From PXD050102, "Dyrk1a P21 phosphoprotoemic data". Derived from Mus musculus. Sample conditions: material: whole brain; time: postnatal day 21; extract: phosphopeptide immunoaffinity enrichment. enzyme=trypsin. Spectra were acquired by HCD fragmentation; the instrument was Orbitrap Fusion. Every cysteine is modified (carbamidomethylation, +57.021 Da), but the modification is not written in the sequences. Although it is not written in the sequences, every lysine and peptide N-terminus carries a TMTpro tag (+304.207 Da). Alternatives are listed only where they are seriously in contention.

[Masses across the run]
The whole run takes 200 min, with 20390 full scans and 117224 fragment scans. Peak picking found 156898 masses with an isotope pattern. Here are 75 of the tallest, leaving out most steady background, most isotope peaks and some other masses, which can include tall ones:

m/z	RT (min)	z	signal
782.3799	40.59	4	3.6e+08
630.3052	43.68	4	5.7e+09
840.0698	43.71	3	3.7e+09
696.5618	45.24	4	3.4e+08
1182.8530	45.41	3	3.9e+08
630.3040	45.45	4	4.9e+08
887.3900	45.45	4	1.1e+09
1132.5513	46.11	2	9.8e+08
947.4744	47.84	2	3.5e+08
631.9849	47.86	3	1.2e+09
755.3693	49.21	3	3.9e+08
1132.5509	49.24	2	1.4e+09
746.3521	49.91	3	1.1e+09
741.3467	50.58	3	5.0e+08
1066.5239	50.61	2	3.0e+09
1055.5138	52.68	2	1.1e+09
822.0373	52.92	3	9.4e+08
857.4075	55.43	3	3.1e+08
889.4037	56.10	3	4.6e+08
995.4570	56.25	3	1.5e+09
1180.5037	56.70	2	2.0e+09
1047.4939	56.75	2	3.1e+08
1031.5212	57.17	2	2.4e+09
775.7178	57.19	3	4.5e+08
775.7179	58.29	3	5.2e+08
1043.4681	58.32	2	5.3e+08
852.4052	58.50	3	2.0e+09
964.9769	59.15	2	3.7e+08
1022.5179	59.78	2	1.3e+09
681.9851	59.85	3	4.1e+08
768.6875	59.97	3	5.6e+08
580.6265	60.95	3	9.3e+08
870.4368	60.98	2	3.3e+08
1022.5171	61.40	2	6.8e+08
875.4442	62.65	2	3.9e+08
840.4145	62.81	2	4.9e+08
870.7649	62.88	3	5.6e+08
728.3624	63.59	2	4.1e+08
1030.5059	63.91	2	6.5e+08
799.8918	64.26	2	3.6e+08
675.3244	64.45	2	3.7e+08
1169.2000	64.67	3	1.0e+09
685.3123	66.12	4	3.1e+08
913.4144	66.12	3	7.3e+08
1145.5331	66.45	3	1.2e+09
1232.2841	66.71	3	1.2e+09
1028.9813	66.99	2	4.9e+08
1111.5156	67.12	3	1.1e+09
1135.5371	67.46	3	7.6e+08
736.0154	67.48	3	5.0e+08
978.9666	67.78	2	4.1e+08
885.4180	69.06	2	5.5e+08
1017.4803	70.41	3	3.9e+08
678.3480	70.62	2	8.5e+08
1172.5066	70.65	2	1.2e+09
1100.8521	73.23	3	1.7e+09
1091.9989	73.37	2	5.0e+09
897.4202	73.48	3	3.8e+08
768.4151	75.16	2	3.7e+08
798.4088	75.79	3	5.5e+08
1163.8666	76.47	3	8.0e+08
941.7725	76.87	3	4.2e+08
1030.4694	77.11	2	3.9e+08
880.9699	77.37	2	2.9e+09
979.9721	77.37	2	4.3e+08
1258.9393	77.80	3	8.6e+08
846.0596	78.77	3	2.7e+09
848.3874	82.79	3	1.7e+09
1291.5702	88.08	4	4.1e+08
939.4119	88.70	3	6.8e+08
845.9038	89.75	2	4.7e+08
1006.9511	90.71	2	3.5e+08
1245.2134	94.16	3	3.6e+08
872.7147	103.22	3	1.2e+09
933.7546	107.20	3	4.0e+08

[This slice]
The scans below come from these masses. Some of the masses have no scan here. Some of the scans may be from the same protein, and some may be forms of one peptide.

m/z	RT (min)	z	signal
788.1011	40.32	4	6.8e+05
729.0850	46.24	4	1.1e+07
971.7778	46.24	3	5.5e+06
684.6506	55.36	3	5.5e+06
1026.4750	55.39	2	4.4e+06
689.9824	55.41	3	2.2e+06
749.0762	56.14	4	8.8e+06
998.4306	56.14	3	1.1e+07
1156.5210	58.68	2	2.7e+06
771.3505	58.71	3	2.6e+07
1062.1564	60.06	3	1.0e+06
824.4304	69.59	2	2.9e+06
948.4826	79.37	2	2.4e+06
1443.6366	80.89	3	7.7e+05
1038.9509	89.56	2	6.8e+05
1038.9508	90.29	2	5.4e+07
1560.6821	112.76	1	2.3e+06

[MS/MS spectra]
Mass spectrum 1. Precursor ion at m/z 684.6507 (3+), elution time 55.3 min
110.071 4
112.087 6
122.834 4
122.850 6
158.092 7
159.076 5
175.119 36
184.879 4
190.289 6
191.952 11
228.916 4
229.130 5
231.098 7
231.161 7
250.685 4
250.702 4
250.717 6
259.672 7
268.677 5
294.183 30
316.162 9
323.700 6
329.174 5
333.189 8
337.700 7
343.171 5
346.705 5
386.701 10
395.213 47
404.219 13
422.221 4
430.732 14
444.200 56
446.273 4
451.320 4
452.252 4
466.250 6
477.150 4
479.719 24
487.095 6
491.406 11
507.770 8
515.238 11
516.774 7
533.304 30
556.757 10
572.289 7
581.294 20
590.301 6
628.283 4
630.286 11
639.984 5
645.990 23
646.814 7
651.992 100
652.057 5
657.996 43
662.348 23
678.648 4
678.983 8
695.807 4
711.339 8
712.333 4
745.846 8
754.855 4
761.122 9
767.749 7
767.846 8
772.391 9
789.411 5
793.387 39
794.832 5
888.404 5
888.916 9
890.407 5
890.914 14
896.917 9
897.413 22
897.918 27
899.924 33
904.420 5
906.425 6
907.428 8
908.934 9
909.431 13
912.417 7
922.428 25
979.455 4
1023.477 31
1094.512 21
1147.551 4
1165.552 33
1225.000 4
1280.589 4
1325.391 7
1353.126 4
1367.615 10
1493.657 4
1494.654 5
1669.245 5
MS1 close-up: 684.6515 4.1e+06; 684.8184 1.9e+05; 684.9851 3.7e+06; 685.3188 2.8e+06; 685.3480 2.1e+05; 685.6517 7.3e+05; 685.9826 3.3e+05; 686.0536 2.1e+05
Peptide call: RGS[+79.9663]SDAATEMESLSAR, near certain, 98%
Explained peaks:
m/z 651.992: precursor-98^3
m/z 444.200: b5^2
m/z 395.213: b5-98^2
m/z 793.387: y7
m/z 175.119: y1
m/z 1165.552: y11
m/z 1023.477: y9
m/z 533.304: y5
m/z 294.183: b3-98^2
m/z 922.428: y8
m/z 479.719: b6^2
m/z 662.348: y6
m/z 1094.512: y10
m/z 581.294: b9-98^2
m/z 430.732: b6-98^2
m/z 515.238: b7^2
m/z 630.286: b9^2
m/z 556.757: b8-18^2
m/z 1367.615: y13
m/z 316.162: y3-17
m/z 333.189: y3
m/z 711.339: b11-98^2
m/z 678.983: precursor-18^3 M+1
m/z 516.774: b8-98^2
m/z 231.161: b1^2
m/z 646.814: b10-98^2
m/z 259.672: b2^2
m/z 158.092: y1-17
m/z 337.700: b4-98^2
m/z 231.098: internal-TE
m/z 466.250: b7-98^2
m/z 112.087: R-17 immonium
m/z 343.171: b3^2
m/z 904.420: y8-18
m/z 229.130: y2-17
m/z 789.411: b5-98
m/z 794.832: b12-18^2
m/z 1494.654: y15-98 M+1
m/z 159.076: internal-SA
m/z 1493.657: y15-98
m/z 754.855: b12-98^2
m/z 446.273: y4
m/z 1147.551: y11-18
m/z 695.807: b10^2
m/z 678.648: precursor-18^3
m/z 1280.589: y12

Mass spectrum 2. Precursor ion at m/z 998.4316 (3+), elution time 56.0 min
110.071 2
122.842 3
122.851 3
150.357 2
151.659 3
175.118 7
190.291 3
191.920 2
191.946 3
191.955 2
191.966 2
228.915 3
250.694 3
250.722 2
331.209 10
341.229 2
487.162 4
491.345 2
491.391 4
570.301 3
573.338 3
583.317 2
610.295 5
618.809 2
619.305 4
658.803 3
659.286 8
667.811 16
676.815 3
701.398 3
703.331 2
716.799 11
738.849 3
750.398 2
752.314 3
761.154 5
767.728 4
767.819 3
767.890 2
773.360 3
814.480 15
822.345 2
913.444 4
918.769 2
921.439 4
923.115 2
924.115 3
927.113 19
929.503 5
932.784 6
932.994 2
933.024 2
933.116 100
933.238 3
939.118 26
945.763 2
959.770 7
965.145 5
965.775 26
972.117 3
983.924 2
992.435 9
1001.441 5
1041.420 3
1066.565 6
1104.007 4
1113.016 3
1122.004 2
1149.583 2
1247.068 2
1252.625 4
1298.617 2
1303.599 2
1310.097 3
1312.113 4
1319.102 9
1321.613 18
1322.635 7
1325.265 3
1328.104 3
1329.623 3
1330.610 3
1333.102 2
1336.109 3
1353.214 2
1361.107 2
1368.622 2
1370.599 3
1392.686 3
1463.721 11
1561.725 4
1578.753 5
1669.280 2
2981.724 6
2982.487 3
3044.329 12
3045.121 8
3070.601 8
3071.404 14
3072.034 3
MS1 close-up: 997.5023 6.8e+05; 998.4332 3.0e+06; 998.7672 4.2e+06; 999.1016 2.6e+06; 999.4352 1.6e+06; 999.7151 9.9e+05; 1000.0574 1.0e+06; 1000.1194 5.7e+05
Peptide call: TGESARS[+79.9663]EDDAAS[+79.9663]GEHDIQIEGVR, likely, 80%; or T[+79.9663]GESARSEDDAAS[+79.9663]GEHDIQIEGVR, long shot, 10%
The fragments leave the site open.
Explained peaks (best match):
m/z 965.775: precursor-98^3
m/z 667.811: b10-98^2
m/z 814.480: y7
m/z 1463.721: y14-98
m/z 716.799: b10^2
m/z 331.209: y3
m/z 992.435: precursor-18^3
m/z 659.286: b9^2
m/z 175.118: y1
m/z 1066.565: y9
m/z 929.503: y8
m/z 1578.753: y15-98
m/z 610.295: b9-98^2
m/z 1252.625: y11
m/z 1561.725: y14
m/z 738.849: b12-98^2
m/z 573.338: y5
m/z 1041.420: b17-98^2
m/z 701.398: y6
m/z 1392.686: y13-98
m/z 752.314: b11^2
m/z 983.924: b16-98^2
m/z 750.398: b5
m/z 822.345: b13-98^2
m/z 703.331: b11-98^2
m/z 1361.107: b23-98^2
m/z 110.071: H immonium

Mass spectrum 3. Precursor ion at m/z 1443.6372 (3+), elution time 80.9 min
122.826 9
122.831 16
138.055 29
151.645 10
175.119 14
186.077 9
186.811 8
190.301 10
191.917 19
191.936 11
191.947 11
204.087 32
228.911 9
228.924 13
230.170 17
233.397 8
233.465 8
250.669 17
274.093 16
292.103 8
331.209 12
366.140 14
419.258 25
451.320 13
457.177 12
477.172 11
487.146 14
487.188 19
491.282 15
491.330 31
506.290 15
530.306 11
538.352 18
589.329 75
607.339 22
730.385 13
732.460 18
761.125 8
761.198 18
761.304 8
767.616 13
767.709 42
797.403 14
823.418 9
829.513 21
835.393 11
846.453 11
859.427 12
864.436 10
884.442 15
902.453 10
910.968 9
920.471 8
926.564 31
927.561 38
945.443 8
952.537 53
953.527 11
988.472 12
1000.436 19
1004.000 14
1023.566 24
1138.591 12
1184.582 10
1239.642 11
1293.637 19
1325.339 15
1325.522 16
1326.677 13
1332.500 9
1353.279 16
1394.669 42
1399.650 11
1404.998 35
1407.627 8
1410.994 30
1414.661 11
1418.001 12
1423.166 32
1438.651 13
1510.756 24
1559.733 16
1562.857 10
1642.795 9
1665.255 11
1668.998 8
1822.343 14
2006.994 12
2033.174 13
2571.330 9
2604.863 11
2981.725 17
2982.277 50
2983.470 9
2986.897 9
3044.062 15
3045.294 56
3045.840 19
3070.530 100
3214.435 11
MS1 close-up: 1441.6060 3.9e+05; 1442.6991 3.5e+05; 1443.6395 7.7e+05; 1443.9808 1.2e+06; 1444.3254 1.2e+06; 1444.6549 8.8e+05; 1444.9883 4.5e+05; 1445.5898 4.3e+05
Peptide call: NSTPS[+79.9663]EPDSGQGPPAEEEEGEEEAAKEEAEAQGVR, likely, 70%; or NST[+79.9663]PSEPDSGQGPPAEEEEGEEEAAKEEAEAQGVR, long shot, 15%
The fragments leave the site open.
Explained peaks (best match):
m/z 589.329: b3-18
m/z 1394.669: y23^2
m/z 1423.166: y24^2
m/z 1410.994: precursor-98^3
m/z 419.258: b1
m/z 607.339: b3
m/z 1000.436: b6
m/z 506.290: b2
m/z 175.119: y1
m/z 1004.000: y16^2
m/z 730.385: y7
m/z 988.472: y9
m/z 331.209: y3
m/z 859.427: y8
m/z 2006.994: y16
m/z 1414.661: y24-17^2
m/z 3214.435: y28-18
m/z 530.306: y5
m/z 1665.255: y29^2
m/z 846.453: y13^2
m/z 1562.857: y12
m/z 902.453: b6-98
m/z 910.968: y14^2

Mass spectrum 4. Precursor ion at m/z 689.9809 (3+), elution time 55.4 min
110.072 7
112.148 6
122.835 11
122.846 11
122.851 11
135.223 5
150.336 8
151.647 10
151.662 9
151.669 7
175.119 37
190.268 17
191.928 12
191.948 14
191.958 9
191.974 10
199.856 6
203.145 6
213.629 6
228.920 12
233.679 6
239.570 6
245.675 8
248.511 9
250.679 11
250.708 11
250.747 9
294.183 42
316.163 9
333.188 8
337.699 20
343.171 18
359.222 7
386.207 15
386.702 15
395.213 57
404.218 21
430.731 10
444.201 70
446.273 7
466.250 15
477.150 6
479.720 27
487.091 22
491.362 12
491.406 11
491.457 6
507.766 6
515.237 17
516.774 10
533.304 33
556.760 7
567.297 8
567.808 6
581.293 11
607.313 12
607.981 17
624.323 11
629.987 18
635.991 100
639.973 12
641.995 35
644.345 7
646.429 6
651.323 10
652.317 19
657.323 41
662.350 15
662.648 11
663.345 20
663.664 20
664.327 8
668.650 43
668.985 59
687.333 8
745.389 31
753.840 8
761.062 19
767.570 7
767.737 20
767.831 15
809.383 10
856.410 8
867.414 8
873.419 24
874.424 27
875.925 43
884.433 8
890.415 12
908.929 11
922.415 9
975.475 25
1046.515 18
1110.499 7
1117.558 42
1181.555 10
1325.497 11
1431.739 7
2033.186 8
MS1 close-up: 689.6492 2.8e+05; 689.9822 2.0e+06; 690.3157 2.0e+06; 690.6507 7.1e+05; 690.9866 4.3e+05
Against scan 1, the neutral mass is about 15.99 Da heavier. Recurring here: scan 1's b5^2, b6^2, b7^2, y1, y3, y4, y5 and y6. Shifted by that mass: scan 1's y7 to 809.383, y10 to 1110.499, y11 to 1181.555.
Peptide call: RGS[+79.9663]SDAATEM[+15.9949]ESLSAR, near certain, 98%
Explained peaks:
m/z 444.201: b5^2
m/z 668.985: precursor-64^3 M+1
m/z 395.213: b5-98^2
m/z 668.650: precursor-64^3
m/z 294.183: b3-98^2
m/z 657.323: precursor-98^3
m/z 175.119: y1
m/z 533.304: y5
m/z 745.389: y7-64
m/z 874.424: y8-64
m/z 479.720: b6^2
m/z 975.475: y9-64
m/z 337.699: b4-98^2
m/z 1046.515: y10-64
m/z 343.171: b3^2
m/z 515.237: b7^2
m/z 466.250: b7-98^2
m/z 662.350: y6
m/z 581.293: b9-98^2
m/z 1181.555: y11
m/z 516.774: b8-98^2
m/z 809.383: y7
m/z 430.731: b6-98^2
m/z 316.163: y3-17
m/z 333.188: y3
m/z 1110.499: y10
m/z 446.273: y4
m/z 556.760: b8-18^2

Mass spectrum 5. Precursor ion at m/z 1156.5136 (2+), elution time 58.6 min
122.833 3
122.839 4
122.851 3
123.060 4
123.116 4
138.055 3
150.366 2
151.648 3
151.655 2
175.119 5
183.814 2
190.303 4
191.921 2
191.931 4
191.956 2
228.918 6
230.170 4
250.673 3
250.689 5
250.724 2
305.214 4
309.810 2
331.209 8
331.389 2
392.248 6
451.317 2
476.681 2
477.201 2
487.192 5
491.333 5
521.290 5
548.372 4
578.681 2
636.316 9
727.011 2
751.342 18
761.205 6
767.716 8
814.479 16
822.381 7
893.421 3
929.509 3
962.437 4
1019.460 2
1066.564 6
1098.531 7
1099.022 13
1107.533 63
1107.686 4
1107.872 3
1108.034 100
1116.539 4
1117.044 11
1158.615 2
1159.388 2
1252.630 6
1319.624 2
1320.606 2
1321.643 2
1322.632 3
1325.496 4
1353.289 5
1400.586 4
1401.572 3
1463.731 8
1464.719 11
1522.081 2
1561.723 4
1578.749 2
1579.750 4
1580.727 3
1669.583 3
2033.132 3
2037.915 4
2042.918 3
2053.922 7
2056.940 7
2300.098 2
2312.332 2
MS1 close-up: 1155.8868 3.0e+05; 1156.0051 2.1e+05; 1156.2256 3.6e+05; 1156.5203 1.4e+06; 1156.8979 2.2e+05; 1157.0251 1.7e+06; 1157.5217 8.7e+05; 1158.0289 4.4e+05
Peptide call: SEDDAAS[+79.9663]GEHDIQIEGVR, very likely, 90%
Explained peaks:
m/z 1108.034: precursor-98^2 M+1
m/z 1107.533: precursor-98^2
m/z 751.342: b4
m/z 814.479: y7
m/z 636.316: b3
m/z 1463.731: y14-98
m/z 331.209: y3
m/z 822.381: b5
m/z 1066.564: y9
m/z 392.248: b1
m/z 1252.630: y11
m/z 175.119: y1
m/z 521.290: b2
m/z 962.437: b7-98
m/z 305.214: whole tag
m/z 1579.750: y15-98 M+1
m/z 1400.586: b11-98
m/z 893.421: b6
m/z 929.509: y8
m/z 1578.749: y15-98
m/z 1019.460: b8-98
m/z 1321.643: y12-98

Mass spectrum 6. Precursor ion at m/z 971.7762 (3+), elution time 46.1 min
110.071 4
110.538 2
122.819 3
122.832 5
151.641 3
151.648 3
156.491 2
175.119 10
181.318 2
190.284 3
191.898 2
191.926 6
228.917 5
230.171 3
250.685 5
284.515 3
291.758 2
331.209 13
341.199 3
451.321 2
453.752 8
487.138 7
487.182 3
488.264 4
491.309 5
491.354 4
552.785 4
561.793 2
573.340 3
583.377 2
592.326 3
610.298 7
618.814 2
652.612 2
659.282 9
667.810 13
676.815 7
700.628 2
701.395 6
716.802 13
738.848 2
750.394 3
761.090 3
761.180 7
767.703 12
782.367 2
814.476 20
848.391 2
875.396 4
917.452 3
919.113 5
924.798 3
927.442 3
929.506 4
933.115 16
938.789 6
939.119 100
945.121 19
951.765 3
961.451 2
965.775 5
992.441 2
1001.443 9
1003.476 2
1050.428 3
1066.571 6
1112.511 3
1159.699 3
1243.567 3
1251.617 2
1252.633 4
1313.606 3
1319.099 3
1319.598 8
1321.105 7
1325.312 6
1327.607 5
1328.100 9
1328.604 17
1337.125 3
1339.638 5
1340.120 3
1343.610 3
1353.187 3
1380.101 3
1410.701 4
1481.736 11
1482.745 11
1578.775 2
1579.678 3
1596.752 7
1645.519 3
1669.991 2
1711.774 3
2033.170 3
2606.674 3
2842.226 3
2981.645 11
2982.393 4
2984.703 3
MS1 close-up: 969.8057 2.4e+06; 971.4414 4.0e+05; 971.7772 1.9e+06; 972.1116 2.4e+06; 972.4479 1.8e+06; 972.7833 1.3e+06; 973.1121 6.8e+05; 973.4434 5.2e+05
Against scan 5, this peptide measures about 601.29 Da heavier. Shared peaks include that scan's y1, y3, y7, y8, y9 and y11.
Peptide call: TGESARS[+79.9663]EDDAASGEHDIQIEGVR, near certain, 98%
Explained peaks:
m/z 939.119: precursor-98^3
m/z 814.476: y7
m/z 667.810: b10-98^2
m/z 716.802: b10^2
m/z 331.209: y3
m/z 1482.745: y14 M+1
m/z 1481.736: y14
m/z 175.119: y1
m/z 659.282: b9^2
m/z 1001.443: b17-98^2
m/z 453.752: b6^2
m/z 610.298: b9-98^2
m/z 1321.105: b23-98^2
m/z 1596.752: y15
m/z 701.395: y6
m/z 1066.571: y9
m/z 965.775: precursor-18^3
m/z 488.264: b7-98^2
m/z 1410.701: y13
m/z 875.396: b15-98^2
m/z 552.785: b8-98^2
m/z 1252.633: y11
m/z 110.071: H immonium
m/z 929.506: y8
m/z 592.326: b3
m/z 1050.428: b17^2
m/z 1112.511: y21-98^2
m/z 750.394: b5
m/z 573.340: y5
m/z 1711.774: y16
m/z 738.848: b12-98^2
m/z 782.367: b13-98^2

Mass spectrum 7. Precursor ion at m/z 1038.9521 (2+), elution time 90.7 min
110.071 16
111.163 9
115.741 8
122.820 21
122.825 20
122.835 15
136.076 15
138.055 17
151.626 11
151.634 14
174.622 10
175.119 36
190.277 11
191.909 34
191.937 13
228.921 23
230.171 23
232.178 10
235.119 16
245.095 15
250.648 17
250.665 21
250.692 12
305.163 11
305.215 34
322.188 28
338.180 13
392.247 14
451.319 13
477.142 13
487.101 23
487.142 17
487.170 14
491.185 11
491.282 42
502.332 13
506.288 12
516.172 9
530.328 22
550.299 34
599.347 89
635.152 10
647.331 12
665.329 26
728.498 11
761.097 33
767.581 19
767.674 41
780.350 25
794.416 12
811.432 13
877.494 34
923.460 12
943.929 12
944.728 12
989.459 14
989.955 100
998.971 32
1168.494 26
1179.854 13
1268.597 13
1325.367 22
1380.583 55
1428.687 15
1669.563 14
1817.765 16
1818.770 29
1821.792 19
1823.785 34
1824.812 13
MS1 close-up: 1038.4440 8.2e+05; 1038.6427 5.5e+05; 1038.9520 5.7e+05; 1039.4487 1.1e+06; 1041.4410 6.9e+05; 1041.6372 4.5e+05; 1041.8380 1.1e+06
Peptide call: PQS[+79.9663]PDLCDDDVEFR, near certain, 99%
Explained peaks:
m/z 989.955: precursor-98^2
m/z 599.347: b3-98
m/z 1380.583: y11
m/z 175.119: y1
m/z 550.299: y4
m/z 305.215: whole tag
m/z 322.188: y2
m/z 1168.494: y9
m/z 665.329: y5
m/z 780.350: y6
m/z 530.328: b2
m/z 811.432: b5-98
m/z 502.332: a2
m/z 305.163: y2-17

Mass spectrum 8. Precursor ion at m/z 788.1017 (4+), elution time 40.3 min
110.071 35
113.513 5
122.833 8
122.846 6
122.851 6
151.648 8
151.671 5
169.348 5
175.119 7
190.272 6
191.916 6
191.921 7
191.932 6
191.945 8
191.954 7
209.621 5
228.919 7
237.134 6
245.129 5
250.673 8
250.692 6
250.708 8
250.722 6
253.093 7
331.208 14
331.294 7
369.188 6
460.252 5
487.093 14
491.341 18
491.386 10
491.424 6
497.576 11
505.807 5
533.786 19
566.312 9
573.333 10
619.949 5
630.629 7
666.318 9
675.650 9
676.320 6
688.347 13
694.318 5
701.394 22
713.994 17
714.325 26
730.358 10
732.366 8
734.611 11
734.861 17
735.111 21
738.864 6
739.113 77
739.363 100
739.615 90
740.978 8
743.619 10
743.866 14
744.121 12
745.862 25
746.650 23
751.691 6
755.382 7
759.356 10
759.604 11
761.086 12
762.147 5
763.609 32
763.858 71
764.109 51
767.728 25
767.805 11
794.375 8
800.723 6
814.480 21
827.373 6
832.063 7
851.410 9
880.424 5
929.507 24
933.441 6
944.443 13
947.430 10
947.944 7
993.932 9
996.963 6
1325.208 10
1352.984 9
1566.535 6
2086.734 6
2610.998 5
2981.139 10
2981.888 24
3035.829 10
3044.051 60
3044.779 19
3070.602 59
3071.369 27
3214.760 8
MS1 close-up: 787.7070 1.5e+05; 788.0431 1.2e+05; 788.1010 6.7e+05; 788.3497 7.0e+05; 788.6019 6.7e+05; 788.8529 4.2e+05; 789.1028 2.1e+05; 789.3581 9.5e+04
Peptide call: RTGESARS[+79.9663]EDDAAS[+79.9663]GEHDIQIEGVR, toss-up, 40%; or RTGES[+79.9663]ARSEDDAAS[+79.9663]GEHDIQIEGVR, long shot, 25%; or RT[+79.9663]GESARSEDDAAS[+79.9663]GEHDIQIEGVR, long shot, 20%
The fragments leave the site open.
Explained peaks (best match):
m/z 763.858: precursor-98^4 M+1
m/z 764.109: precursor-98^4 M+2
m/z 110.071: H immonium
m/z 763.609: precursor-98^4
m/z 745.862: b11-98^2
m/z 929.507: y8
m/z 701.394: y6
m/z 814.480: y7
m/z 533.786: y9^2
m/z 331.208: y3
m/z 688.347: b10-98^2
m/z 573.333: y5
m/z 566.312: b8-98^2
m/z 732.366: y14-98^2
m/z 175.119: y1
m/z 460.252: y4

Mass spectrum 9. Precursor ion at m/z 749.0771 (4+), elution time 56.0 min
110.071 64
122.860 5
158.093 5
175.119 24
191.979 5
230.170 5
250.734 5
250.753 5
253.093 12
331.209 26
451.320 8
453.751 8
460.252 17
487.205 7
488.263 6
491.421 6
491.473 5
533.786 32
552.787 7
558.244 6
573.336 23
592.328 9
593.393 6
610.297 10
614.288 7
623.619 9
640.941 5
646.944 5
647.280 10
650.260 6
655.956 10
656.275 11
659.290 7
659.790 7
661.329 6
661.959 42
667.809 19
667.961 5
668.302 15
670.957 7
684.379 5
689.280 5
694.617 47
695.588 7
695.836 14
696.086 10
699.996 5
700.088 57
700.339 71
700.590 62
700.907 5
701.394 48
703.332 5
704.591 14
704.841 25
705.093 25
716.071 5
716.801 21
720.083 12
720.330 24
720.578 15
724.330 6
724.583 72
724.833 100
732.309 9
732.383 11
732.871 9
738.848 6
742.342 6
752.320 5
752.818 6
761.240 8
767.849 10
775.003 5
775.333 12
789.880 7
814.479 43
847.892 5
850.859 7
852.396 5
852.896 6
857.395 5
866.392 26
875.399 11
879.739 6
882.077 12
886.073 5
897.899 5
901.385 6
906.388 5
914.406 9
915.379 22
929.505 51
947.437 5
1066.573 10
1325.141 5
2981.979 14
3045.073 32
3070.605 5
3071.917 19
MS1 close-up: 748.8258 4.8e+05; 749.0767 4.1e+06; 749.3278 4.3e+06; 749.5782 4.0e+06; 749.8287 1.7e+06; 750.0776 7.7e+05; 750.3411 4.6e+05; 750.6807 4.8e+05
Against scan 6, the neutral mass is about 79.97 Da heavier. Shared peaks include scan 6's b10^2, y1, y3, y5, y6, y7, y8 and y9.
Peptide call: TGESARS[+79.9663]EDDAAS[+79.9663]GEHDIQIEGVR, very likely, 85%; or TGES[+79.9663]ARSEDDAAS[+79.9663]GEHDIQIEGVR, long shot, 10%
The fragments leave the site open.
Explained peaks (best match):
m/z 724.833: precursor-98^4 M+1
m/z 724.583: precursor-98^4
m/z 110.071: H immonium
m/z 929.505: y8
m/z 701.394: y6
m/z 814.479: y7
m/z 533.786: y9^2
m/z 331.209: y3
m/z 175.119: y1
m/z 573.336: y5
m/z 915.379: b15-98^2
m/z 716.801: b10^2
m/z 667.809: b10-98^2
m/z 460.252: y4
m/z 732.383: b5-18
m/z 1066.573: y9
m/z 610.297: b9-98^2
m/z 592.328: b3
m/z 453.751: b6^2
m/z 789.880: y15-98^2
m/z 850.859: b14-98^2
m/z 552.787: b8-98^2
m/z 659.790: b9^2 M+1
m/z 659.290: b9^2
m/z 661.329: y12-98^2
m/z 488.263: b7-98^2
m/z 738.848: b12-98^2
m/z 752.818: b11^2 M+1
m/z 752.320: b11^2
m/z 158.093: y1-17
m/z 703.332: b11-98^2
m/z 640.941: y17^3

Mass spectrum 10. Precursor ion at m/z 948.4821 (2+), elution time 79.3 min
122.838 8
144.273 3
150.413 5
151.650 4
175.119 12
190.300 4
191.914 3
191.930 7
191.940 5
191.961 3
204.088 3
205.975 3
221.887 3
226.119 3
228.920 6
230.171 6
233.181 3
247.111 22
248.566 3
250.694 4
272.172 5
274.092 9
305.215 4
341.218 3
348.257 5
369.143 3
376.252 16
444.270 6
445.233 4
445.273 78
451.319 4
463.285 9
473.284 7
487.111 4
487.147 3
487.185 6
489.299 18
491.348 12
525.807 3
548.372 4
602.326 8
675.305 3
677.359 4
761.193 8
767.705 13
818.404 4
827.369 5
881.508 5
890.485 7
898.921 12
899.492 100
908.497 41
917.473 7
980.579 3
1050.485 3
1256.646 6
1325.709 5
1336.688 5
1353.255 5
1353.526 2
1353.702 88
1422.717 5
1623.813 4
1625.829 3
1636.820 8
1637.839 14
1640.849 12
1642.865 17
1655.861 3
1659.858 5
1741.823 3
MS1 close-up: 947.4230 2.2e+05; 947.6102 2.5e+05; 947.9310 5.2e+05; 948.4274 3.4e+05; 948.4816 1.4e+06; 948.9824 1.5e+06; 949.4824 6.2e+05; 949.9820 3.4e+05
Peptide call: AS[+79.9663]PPLEVSEEQVAR, near certain, 99%
Explained peaks:
m/z 899.492: precursor-98^2
m/z 1353.702: y12
m/z 445.273: b2-98
m/z 376.252: b1
m/z 175.119: y1
m/z 602.326: y5
m/z 917.473: y8
m/z 473.284: y4
m/z 1256.646: y11
m/z 348.257: a1
m/z 1422.717: y13-98
m/z 1336.688: y12-17
m/z 881.508: b6-98
m/z 677.359: y12^2
m/z 305.215: whole tag
m/z 818.404: y7
m/z 980.579: b7-98

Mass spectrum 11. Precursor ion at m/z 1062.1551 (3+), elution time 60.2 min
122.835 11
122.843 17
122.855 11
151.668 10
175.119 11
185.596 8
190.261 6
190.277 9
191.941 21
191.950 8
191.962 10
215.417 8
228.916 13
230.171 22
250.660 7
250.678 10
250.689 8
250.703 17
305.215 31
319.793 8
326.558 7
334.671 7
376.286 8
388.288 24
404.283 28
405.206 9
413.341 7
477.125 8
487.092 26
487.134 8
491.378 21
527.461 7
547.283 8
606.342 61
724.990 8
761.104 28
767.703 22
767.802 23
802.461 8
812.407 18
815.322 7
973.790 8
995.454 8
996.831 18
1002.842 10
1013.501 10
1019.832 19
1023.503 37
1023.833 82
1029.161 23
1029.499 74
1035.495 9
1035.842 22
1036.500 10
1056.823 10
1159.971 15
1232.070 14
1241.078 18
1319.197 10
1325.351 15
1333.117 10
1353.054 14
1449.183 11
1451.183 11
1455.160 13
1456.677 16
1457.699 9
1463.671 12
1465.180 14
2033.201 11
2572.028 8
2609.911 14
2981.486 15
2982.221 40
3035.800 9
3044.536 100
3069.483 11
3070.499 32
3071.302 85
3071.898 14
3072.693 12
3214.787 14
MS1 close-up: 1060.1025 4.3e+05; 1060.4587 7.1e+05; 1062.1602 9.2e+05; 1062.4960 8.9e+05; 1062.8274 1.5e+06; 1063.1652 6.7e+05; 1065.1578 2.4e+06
Peptide call: VSDPVS[+79.9663]SSESSDQEKEEEAATER, long shot, 35%; or VSDPVSS[+79.9663]SESSDQEKEEEAATER, long shot, 20%; or VSDPVSSS[+79.9663]ESSDQEKEEEAATER, long shot, 10%; or VSDPVSSSES[+79.9663]SDQEKEEEAATER, long shot, 5%
The fragments leave the site open.
Explained peaks (best match):
m/z 1029.499: precursor-98^3
m/z 606.342: b3
m/z 305.215: whole tag
m/z 404.283: b1
m/z 812.407: y11^2
m/z 1241.078: y20-98^2
m/z 1456.677: b22-98^2
m/z 1463.671: b12-98
m/z 175.119: y1
m/z 405.206: y3
m/z 547.283: y5
m/z 802.461: b5
m/z 376.286: a1

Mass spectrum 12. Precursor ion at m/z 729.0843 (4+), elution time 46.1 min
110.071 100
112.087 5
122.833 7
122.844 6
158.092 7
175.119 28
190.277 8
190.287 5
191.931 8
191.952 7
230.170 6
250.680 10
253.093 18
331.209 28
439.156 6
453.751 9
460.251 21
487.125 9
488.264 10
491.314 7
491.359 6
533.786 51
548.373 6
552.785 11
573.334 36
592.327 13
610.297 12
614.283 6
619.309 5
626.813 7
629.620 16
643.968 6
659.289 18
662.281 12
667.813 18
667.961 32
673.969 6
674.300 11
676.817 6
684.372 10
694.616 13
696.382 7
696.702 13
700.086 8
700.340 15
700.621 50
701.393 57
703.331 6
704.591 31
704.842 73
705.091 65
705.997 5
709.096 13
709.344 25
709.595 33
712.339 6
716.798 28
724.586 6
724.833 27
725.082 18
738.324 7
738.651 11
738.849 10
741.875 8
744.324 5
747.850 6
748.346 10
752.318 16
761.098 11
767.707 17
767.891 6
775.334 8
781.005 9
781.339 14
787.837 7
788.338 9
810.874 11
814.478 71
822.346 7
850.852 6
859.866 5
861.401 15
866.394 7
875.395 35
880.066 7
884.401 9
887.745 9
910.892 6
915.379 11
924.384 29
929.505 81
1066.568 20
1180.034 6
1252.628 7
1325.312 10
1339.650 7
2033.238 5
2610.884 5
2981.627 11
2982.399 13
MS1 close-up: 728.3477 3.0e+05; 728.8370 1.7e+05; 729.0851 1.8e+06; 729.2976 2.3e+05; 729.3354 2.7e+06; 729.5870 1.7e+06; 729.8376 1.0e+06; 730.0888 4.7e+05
Same neutral mass as scan 6, in a different charge state and at about the same time. The peaks in common include scan 6's y1, y3, y5, y6, y7, y8, y9 and y11.
Peptide call: TGESARS[+79.9663]EDDAASGEHDIQIEGVR, likely, 80%; or TGES[+79.9663]ARSEDDAASGEHDIQIEGVR, long shot, 15%
The fragments leave the site open.
Explained peaks (best match):
m/z 110.071: H immonium
m/z 929.505: y8
m/z 704.842: precursor-98^4 M+1
m/z 814.478: y7
m/z 705.091: precursor-98^4 M+2
m/z 701.393: y6
m/z 533.786: y9^2
m/z 700.621: b17^3
m/z 573.334: y5
m/z 875.395: b15-98^2
m/z 704.591: precursor-98^4
m/z 924.384: b15^2
m/z 331.209: y3
m/z 716.798: b10^2
m/z 175.119: y1
m/z 724.833: precursor-17^4
m/z 460.251: y4
m/z 1066.568: y9
m/z 253.093: internal-HD
m/z 667.813: b10-98^2
m/z 659.289: b9^2
m/z 725.082: precursor-17^4 M+1
m/z 752.318: b11^2
m/z 781.339: b19^3 M+1
m/z 592.327: b3
m/z 610.297: b9-98^2
m/z 662.281: b16^3
m/z 552.785: b8-98^2
m/z 915.379: b15-18^2
m/z 810.874: b14-98^2
m/z 738.849: b12-98^2
m/z 488.264: b7-98^2
m/z 684.372: y6-17
m/z 453.751: b6^2
m/z 788.338: b12^2 M+1
m/z 781.005: b19^3
m/z 158.092: y1-17
m/z 626.813: y11^2
m/z 1252.628: y11
m/z 822.346: b13-18^2
m/z 1339.650: y12
m/z 787.837: b12^2
m/z 614.283: y17^3
m/z 724.586: precursor-18^4
m/z 439.156: internal-GEHD
m/z 850.852: b14-18^2
m/z 703.331: b11-98^2
m/z 112.087: R-17 immonium
m/z 859.866: b14^2

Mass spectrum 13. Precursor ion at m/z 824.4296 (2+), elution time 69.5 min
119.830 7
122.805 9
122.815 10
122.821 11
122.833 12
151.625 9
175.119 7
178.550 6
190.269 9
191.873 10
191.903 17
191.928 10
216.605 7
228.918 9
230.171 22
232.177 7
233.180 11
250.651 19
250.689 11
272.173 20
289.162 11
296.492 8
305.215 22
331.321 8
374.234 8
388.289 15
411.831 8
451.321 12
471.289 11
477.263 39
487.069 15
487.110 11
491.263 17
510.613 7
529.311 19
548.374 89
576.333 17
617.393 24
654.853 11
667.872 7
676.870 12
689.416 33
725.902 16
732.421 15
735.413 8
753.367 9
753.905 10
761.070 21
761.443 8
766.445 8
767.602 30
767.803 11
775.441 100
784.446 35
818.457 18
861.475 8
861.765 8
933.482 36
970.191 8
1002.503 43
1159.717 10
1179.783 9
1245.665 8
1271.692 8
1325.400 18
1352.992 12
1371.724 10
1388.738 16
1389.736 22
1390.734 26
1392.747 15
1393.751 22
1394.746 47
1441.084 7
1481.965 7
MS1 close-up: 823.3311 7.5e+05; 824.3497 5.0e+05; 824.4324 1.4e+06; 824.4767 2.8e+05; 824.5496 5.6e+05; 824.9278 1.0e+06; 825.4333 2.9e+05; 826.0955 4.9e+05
Peptide call: GDVLEDS[+79.9663]PK, near certain, 99%
Explained peaks:
m/z 775.441: precursor-98^2
m/z 548.374: y2
m/z 1002.503: b7-98
m/z 477.263: b2
m/z 933.482: b6
m/z 689.416: b4
m/z 617.393: y3-98
m/z 305.215: whole tag
m/z 818.457: b5
m/z 576.333: b3
m/z 732.421: y4-98
m/z 451.321: y1

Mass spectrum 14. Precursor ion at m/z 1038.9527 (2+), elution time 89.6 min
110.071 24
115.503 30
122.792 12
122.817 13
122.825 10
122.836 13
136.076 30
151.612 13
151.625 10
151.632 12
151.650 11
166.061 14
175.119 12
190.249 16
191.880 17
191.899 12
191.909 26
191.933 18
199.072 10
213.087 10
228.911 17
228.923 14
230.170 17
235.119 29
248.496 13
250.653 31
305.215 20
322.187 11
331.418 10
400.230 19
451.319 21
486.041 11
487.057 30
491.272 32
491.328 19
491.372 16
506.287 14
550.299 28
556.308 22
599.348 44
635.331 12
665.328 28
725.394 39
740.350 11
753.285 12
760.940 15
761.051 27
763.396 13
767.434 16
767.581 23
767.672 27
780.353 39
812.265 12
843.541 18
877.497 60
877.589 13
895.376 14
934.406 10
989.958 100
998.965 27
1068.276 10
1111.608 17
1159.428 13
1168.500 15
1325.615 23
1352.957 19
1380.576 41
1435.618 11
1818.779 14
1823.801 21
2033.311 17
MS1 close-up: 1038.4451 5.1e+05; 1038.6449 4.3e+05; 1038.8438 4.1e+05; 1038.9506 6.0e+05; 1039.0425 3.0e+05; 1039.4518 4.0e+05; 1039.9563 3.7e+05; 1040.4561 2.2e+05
The same precursor as scan 7. The peaks in common include that scan's y1, y2, y4, y5, y6, y9 and y11.
Peptide call: PQS[+79.9663]PDLCDDDVEFR, near certain, 99%
Explained peaks:
m/z 989.958: precursor-98^2
m/z 599.348: b3-98
m/z 1380.576: y11
m/z 780.353: y6
m/z 550.299: y4
m/z 665.328: y5
m/z 305.215: whole tag
m/z 1168.500: y9
m/z 895.376: y7
m/z 175.119: y1
m/z 322.187: y2

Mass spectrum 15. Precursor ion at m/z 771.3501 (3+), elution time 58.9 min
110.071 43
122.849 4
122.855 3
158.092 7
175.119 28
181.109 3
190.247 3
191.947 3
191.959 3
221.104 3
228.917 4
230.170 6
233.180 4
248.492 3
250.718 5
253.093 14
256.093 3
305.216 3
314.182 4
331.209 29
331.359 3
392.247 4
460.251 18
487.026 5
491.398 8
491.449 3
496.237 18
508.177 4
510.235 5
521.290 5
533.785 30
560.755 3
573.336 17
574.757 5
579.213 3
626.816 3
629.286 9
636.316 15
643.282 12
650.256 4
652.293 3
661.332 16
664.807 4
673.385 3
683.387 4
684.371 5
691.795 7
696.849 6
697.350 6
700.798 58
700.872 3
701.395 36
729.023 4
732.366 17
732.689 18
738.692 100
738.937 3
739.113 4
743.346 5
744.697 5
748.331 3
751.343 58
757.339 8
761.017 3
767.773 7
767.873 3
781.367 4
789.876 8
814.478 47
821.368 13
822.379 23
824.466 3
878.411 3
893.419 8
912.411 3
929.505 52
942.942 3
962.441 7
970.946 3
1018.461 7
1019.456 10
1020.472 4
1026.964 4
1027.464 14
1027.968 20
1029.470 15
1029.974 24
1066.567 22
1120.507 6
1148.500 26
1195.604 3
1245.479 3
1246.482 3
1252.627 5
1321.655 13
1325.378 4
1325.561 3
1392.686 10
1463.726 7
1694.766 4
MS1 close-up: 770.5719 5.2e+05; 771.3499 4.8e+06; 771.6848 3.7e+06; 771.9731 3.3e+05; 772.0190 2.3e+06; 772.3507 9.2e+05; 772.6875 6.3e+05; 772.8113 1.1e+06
The same neutral mass as scan 5, in a different charge state and at about the same time. Shared peaks include scan 5's b5, b6, y1, y3, y7, y8, y9 and y11.
Peptide call: SEDDAAS[+79.9663]GEHDIQIEGVR, near certain, 99%
Explained peaks:
m/z 738.692: precursor-98^3
m/z 700.798: b11-98^2
m/z 751.343: b4
m/z 929.505: y8
m/z 814.478: y7
m/z 110.071: H immonium
m/z 701.395: y6
m/z 533.785: y9^2
m/z 331.209: y3
m/z 175.119: y1
m/z 1148.500: b9-98
m/z 822.379: b5
m/z 1066.567: y9
m/z 460.251: y4
m/z 732.366: y14-98^2
m/z 573.336: y5
m/z 661.332: y12-98^2
m/z 636.316: b3
m/z 253.093: internal-HD
m/z 1321.655: y12-98
m/z 821.368: b13-98^2
m/z 643.282: b10-98^2
m/z 1019.456: b8-98
m/z 1392.686: y13-98
m/z 893.419: b6
m/z 757.339: b12-98^2
m/z 789.876: y15-98^2
m/z 1463.726: y14-98
m/z 962.441: b7-98
m/z 158.092: y1-17
m/z 697.350: y13-98^2 M+1
m/z 696.849: y13-98^2
m/z 521.290: b2
m/z 684.371: y6-17
m/z 1252.627: y11
m/z 392.247: b1
m/z 314.182: y3-17
m/z 683.387: y6-18
m/z 1020.472: b17-98^2
m/z 1195.604: y10
m/z 626.816: y11^2
m/z 1246.482: b9
m/z 305.216: whole tag
m/z 970.946: b16-98^2

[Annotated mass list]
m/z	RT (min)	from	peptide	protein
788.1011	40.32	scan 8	RTGESARS[+79.9663]EDDAAS[+79.9663]GEHDIQIEGVR (site uncertain)	Svop
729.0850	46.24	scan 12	TGESARS[+79.9663]EDDAASGEHDIQIEGVR (site uncertain)	Svop
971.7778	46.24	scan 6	TGESARS[+79.9663]EDDAASGEHDIQIEGVR	Svop
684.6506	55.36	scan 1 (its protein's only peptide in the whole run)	RGS[+79.9663]SDAATEMESLSAR	Unc80 (rests on one peptide)
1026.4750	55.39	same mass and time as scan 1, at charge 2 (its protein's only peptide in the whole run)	RGS[+79.9663]SDAATEMESLSAR	Unc80 (rests on one peptide)
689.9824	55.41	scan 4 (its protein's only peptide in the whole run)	RGS[+79.9663]SDAATEM[+15.9949]ESLSAR	Unc80 (rests on one peptide)
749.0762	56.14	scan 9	TGESARS[+79.9663]EDDAAS[+79.9663]GEHDIQIEGVR (site uncertain)	Svop
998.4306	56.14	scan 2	TGESARS[+79.9663]EDDAAS[+79.9663]GEHDIQIEGVR (site uncertain)	Svop
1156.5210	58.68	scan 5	SEDDAAS[+79.9663]GEHDIQIEGVR	Svop
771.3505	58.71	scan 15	SEDDAAS[+79.9663]GEHDIQIEGVR	Svop
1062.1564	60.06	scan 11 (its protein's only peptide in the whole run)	VSDPVS[+79.9663]SSESSDQEKEEEAATER (only a guess)	Tcof1, if the peptide is right (rests on one peptide)
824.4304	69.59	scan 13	GDVLEDS[+79.9663]PK	Hdgf
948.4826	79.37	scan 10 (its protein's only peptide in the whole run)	AS[+79.9663]PPLEVSEEQVAR	Ubac2 (rests on one peptide)
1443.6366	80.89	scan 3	NSTPS[+79.9663]EPDSGQGPPAEEEEGEEEAAKEEAEAQGVR (site uncertain)	Hdgf
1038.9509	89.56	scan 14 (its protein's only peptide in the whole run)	PQS[+79.9663]PDLCDDDVEFR	Septin4 (rests on one peptide)
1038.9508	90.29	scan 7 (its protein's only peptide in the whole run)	PQS[+79.9663]PDLCDDDVEFR	Septin4 (rests on one peptide)
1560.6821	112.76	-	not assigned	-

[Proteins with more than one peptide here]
- Scans 2, 5, 6, 8, 9, 12 and 15: 3 peptides of Synaptic vesicle 2-related protein (Svop, Q8BFT9). These scans cover residues 18-42 of its 548 residues.
- Scans 3 and 13: 2 peptides of Hepatoma-derived growth factor (Hdgf, P51859). These scans cover residues 159-167 and 198-232 of its 237 residues.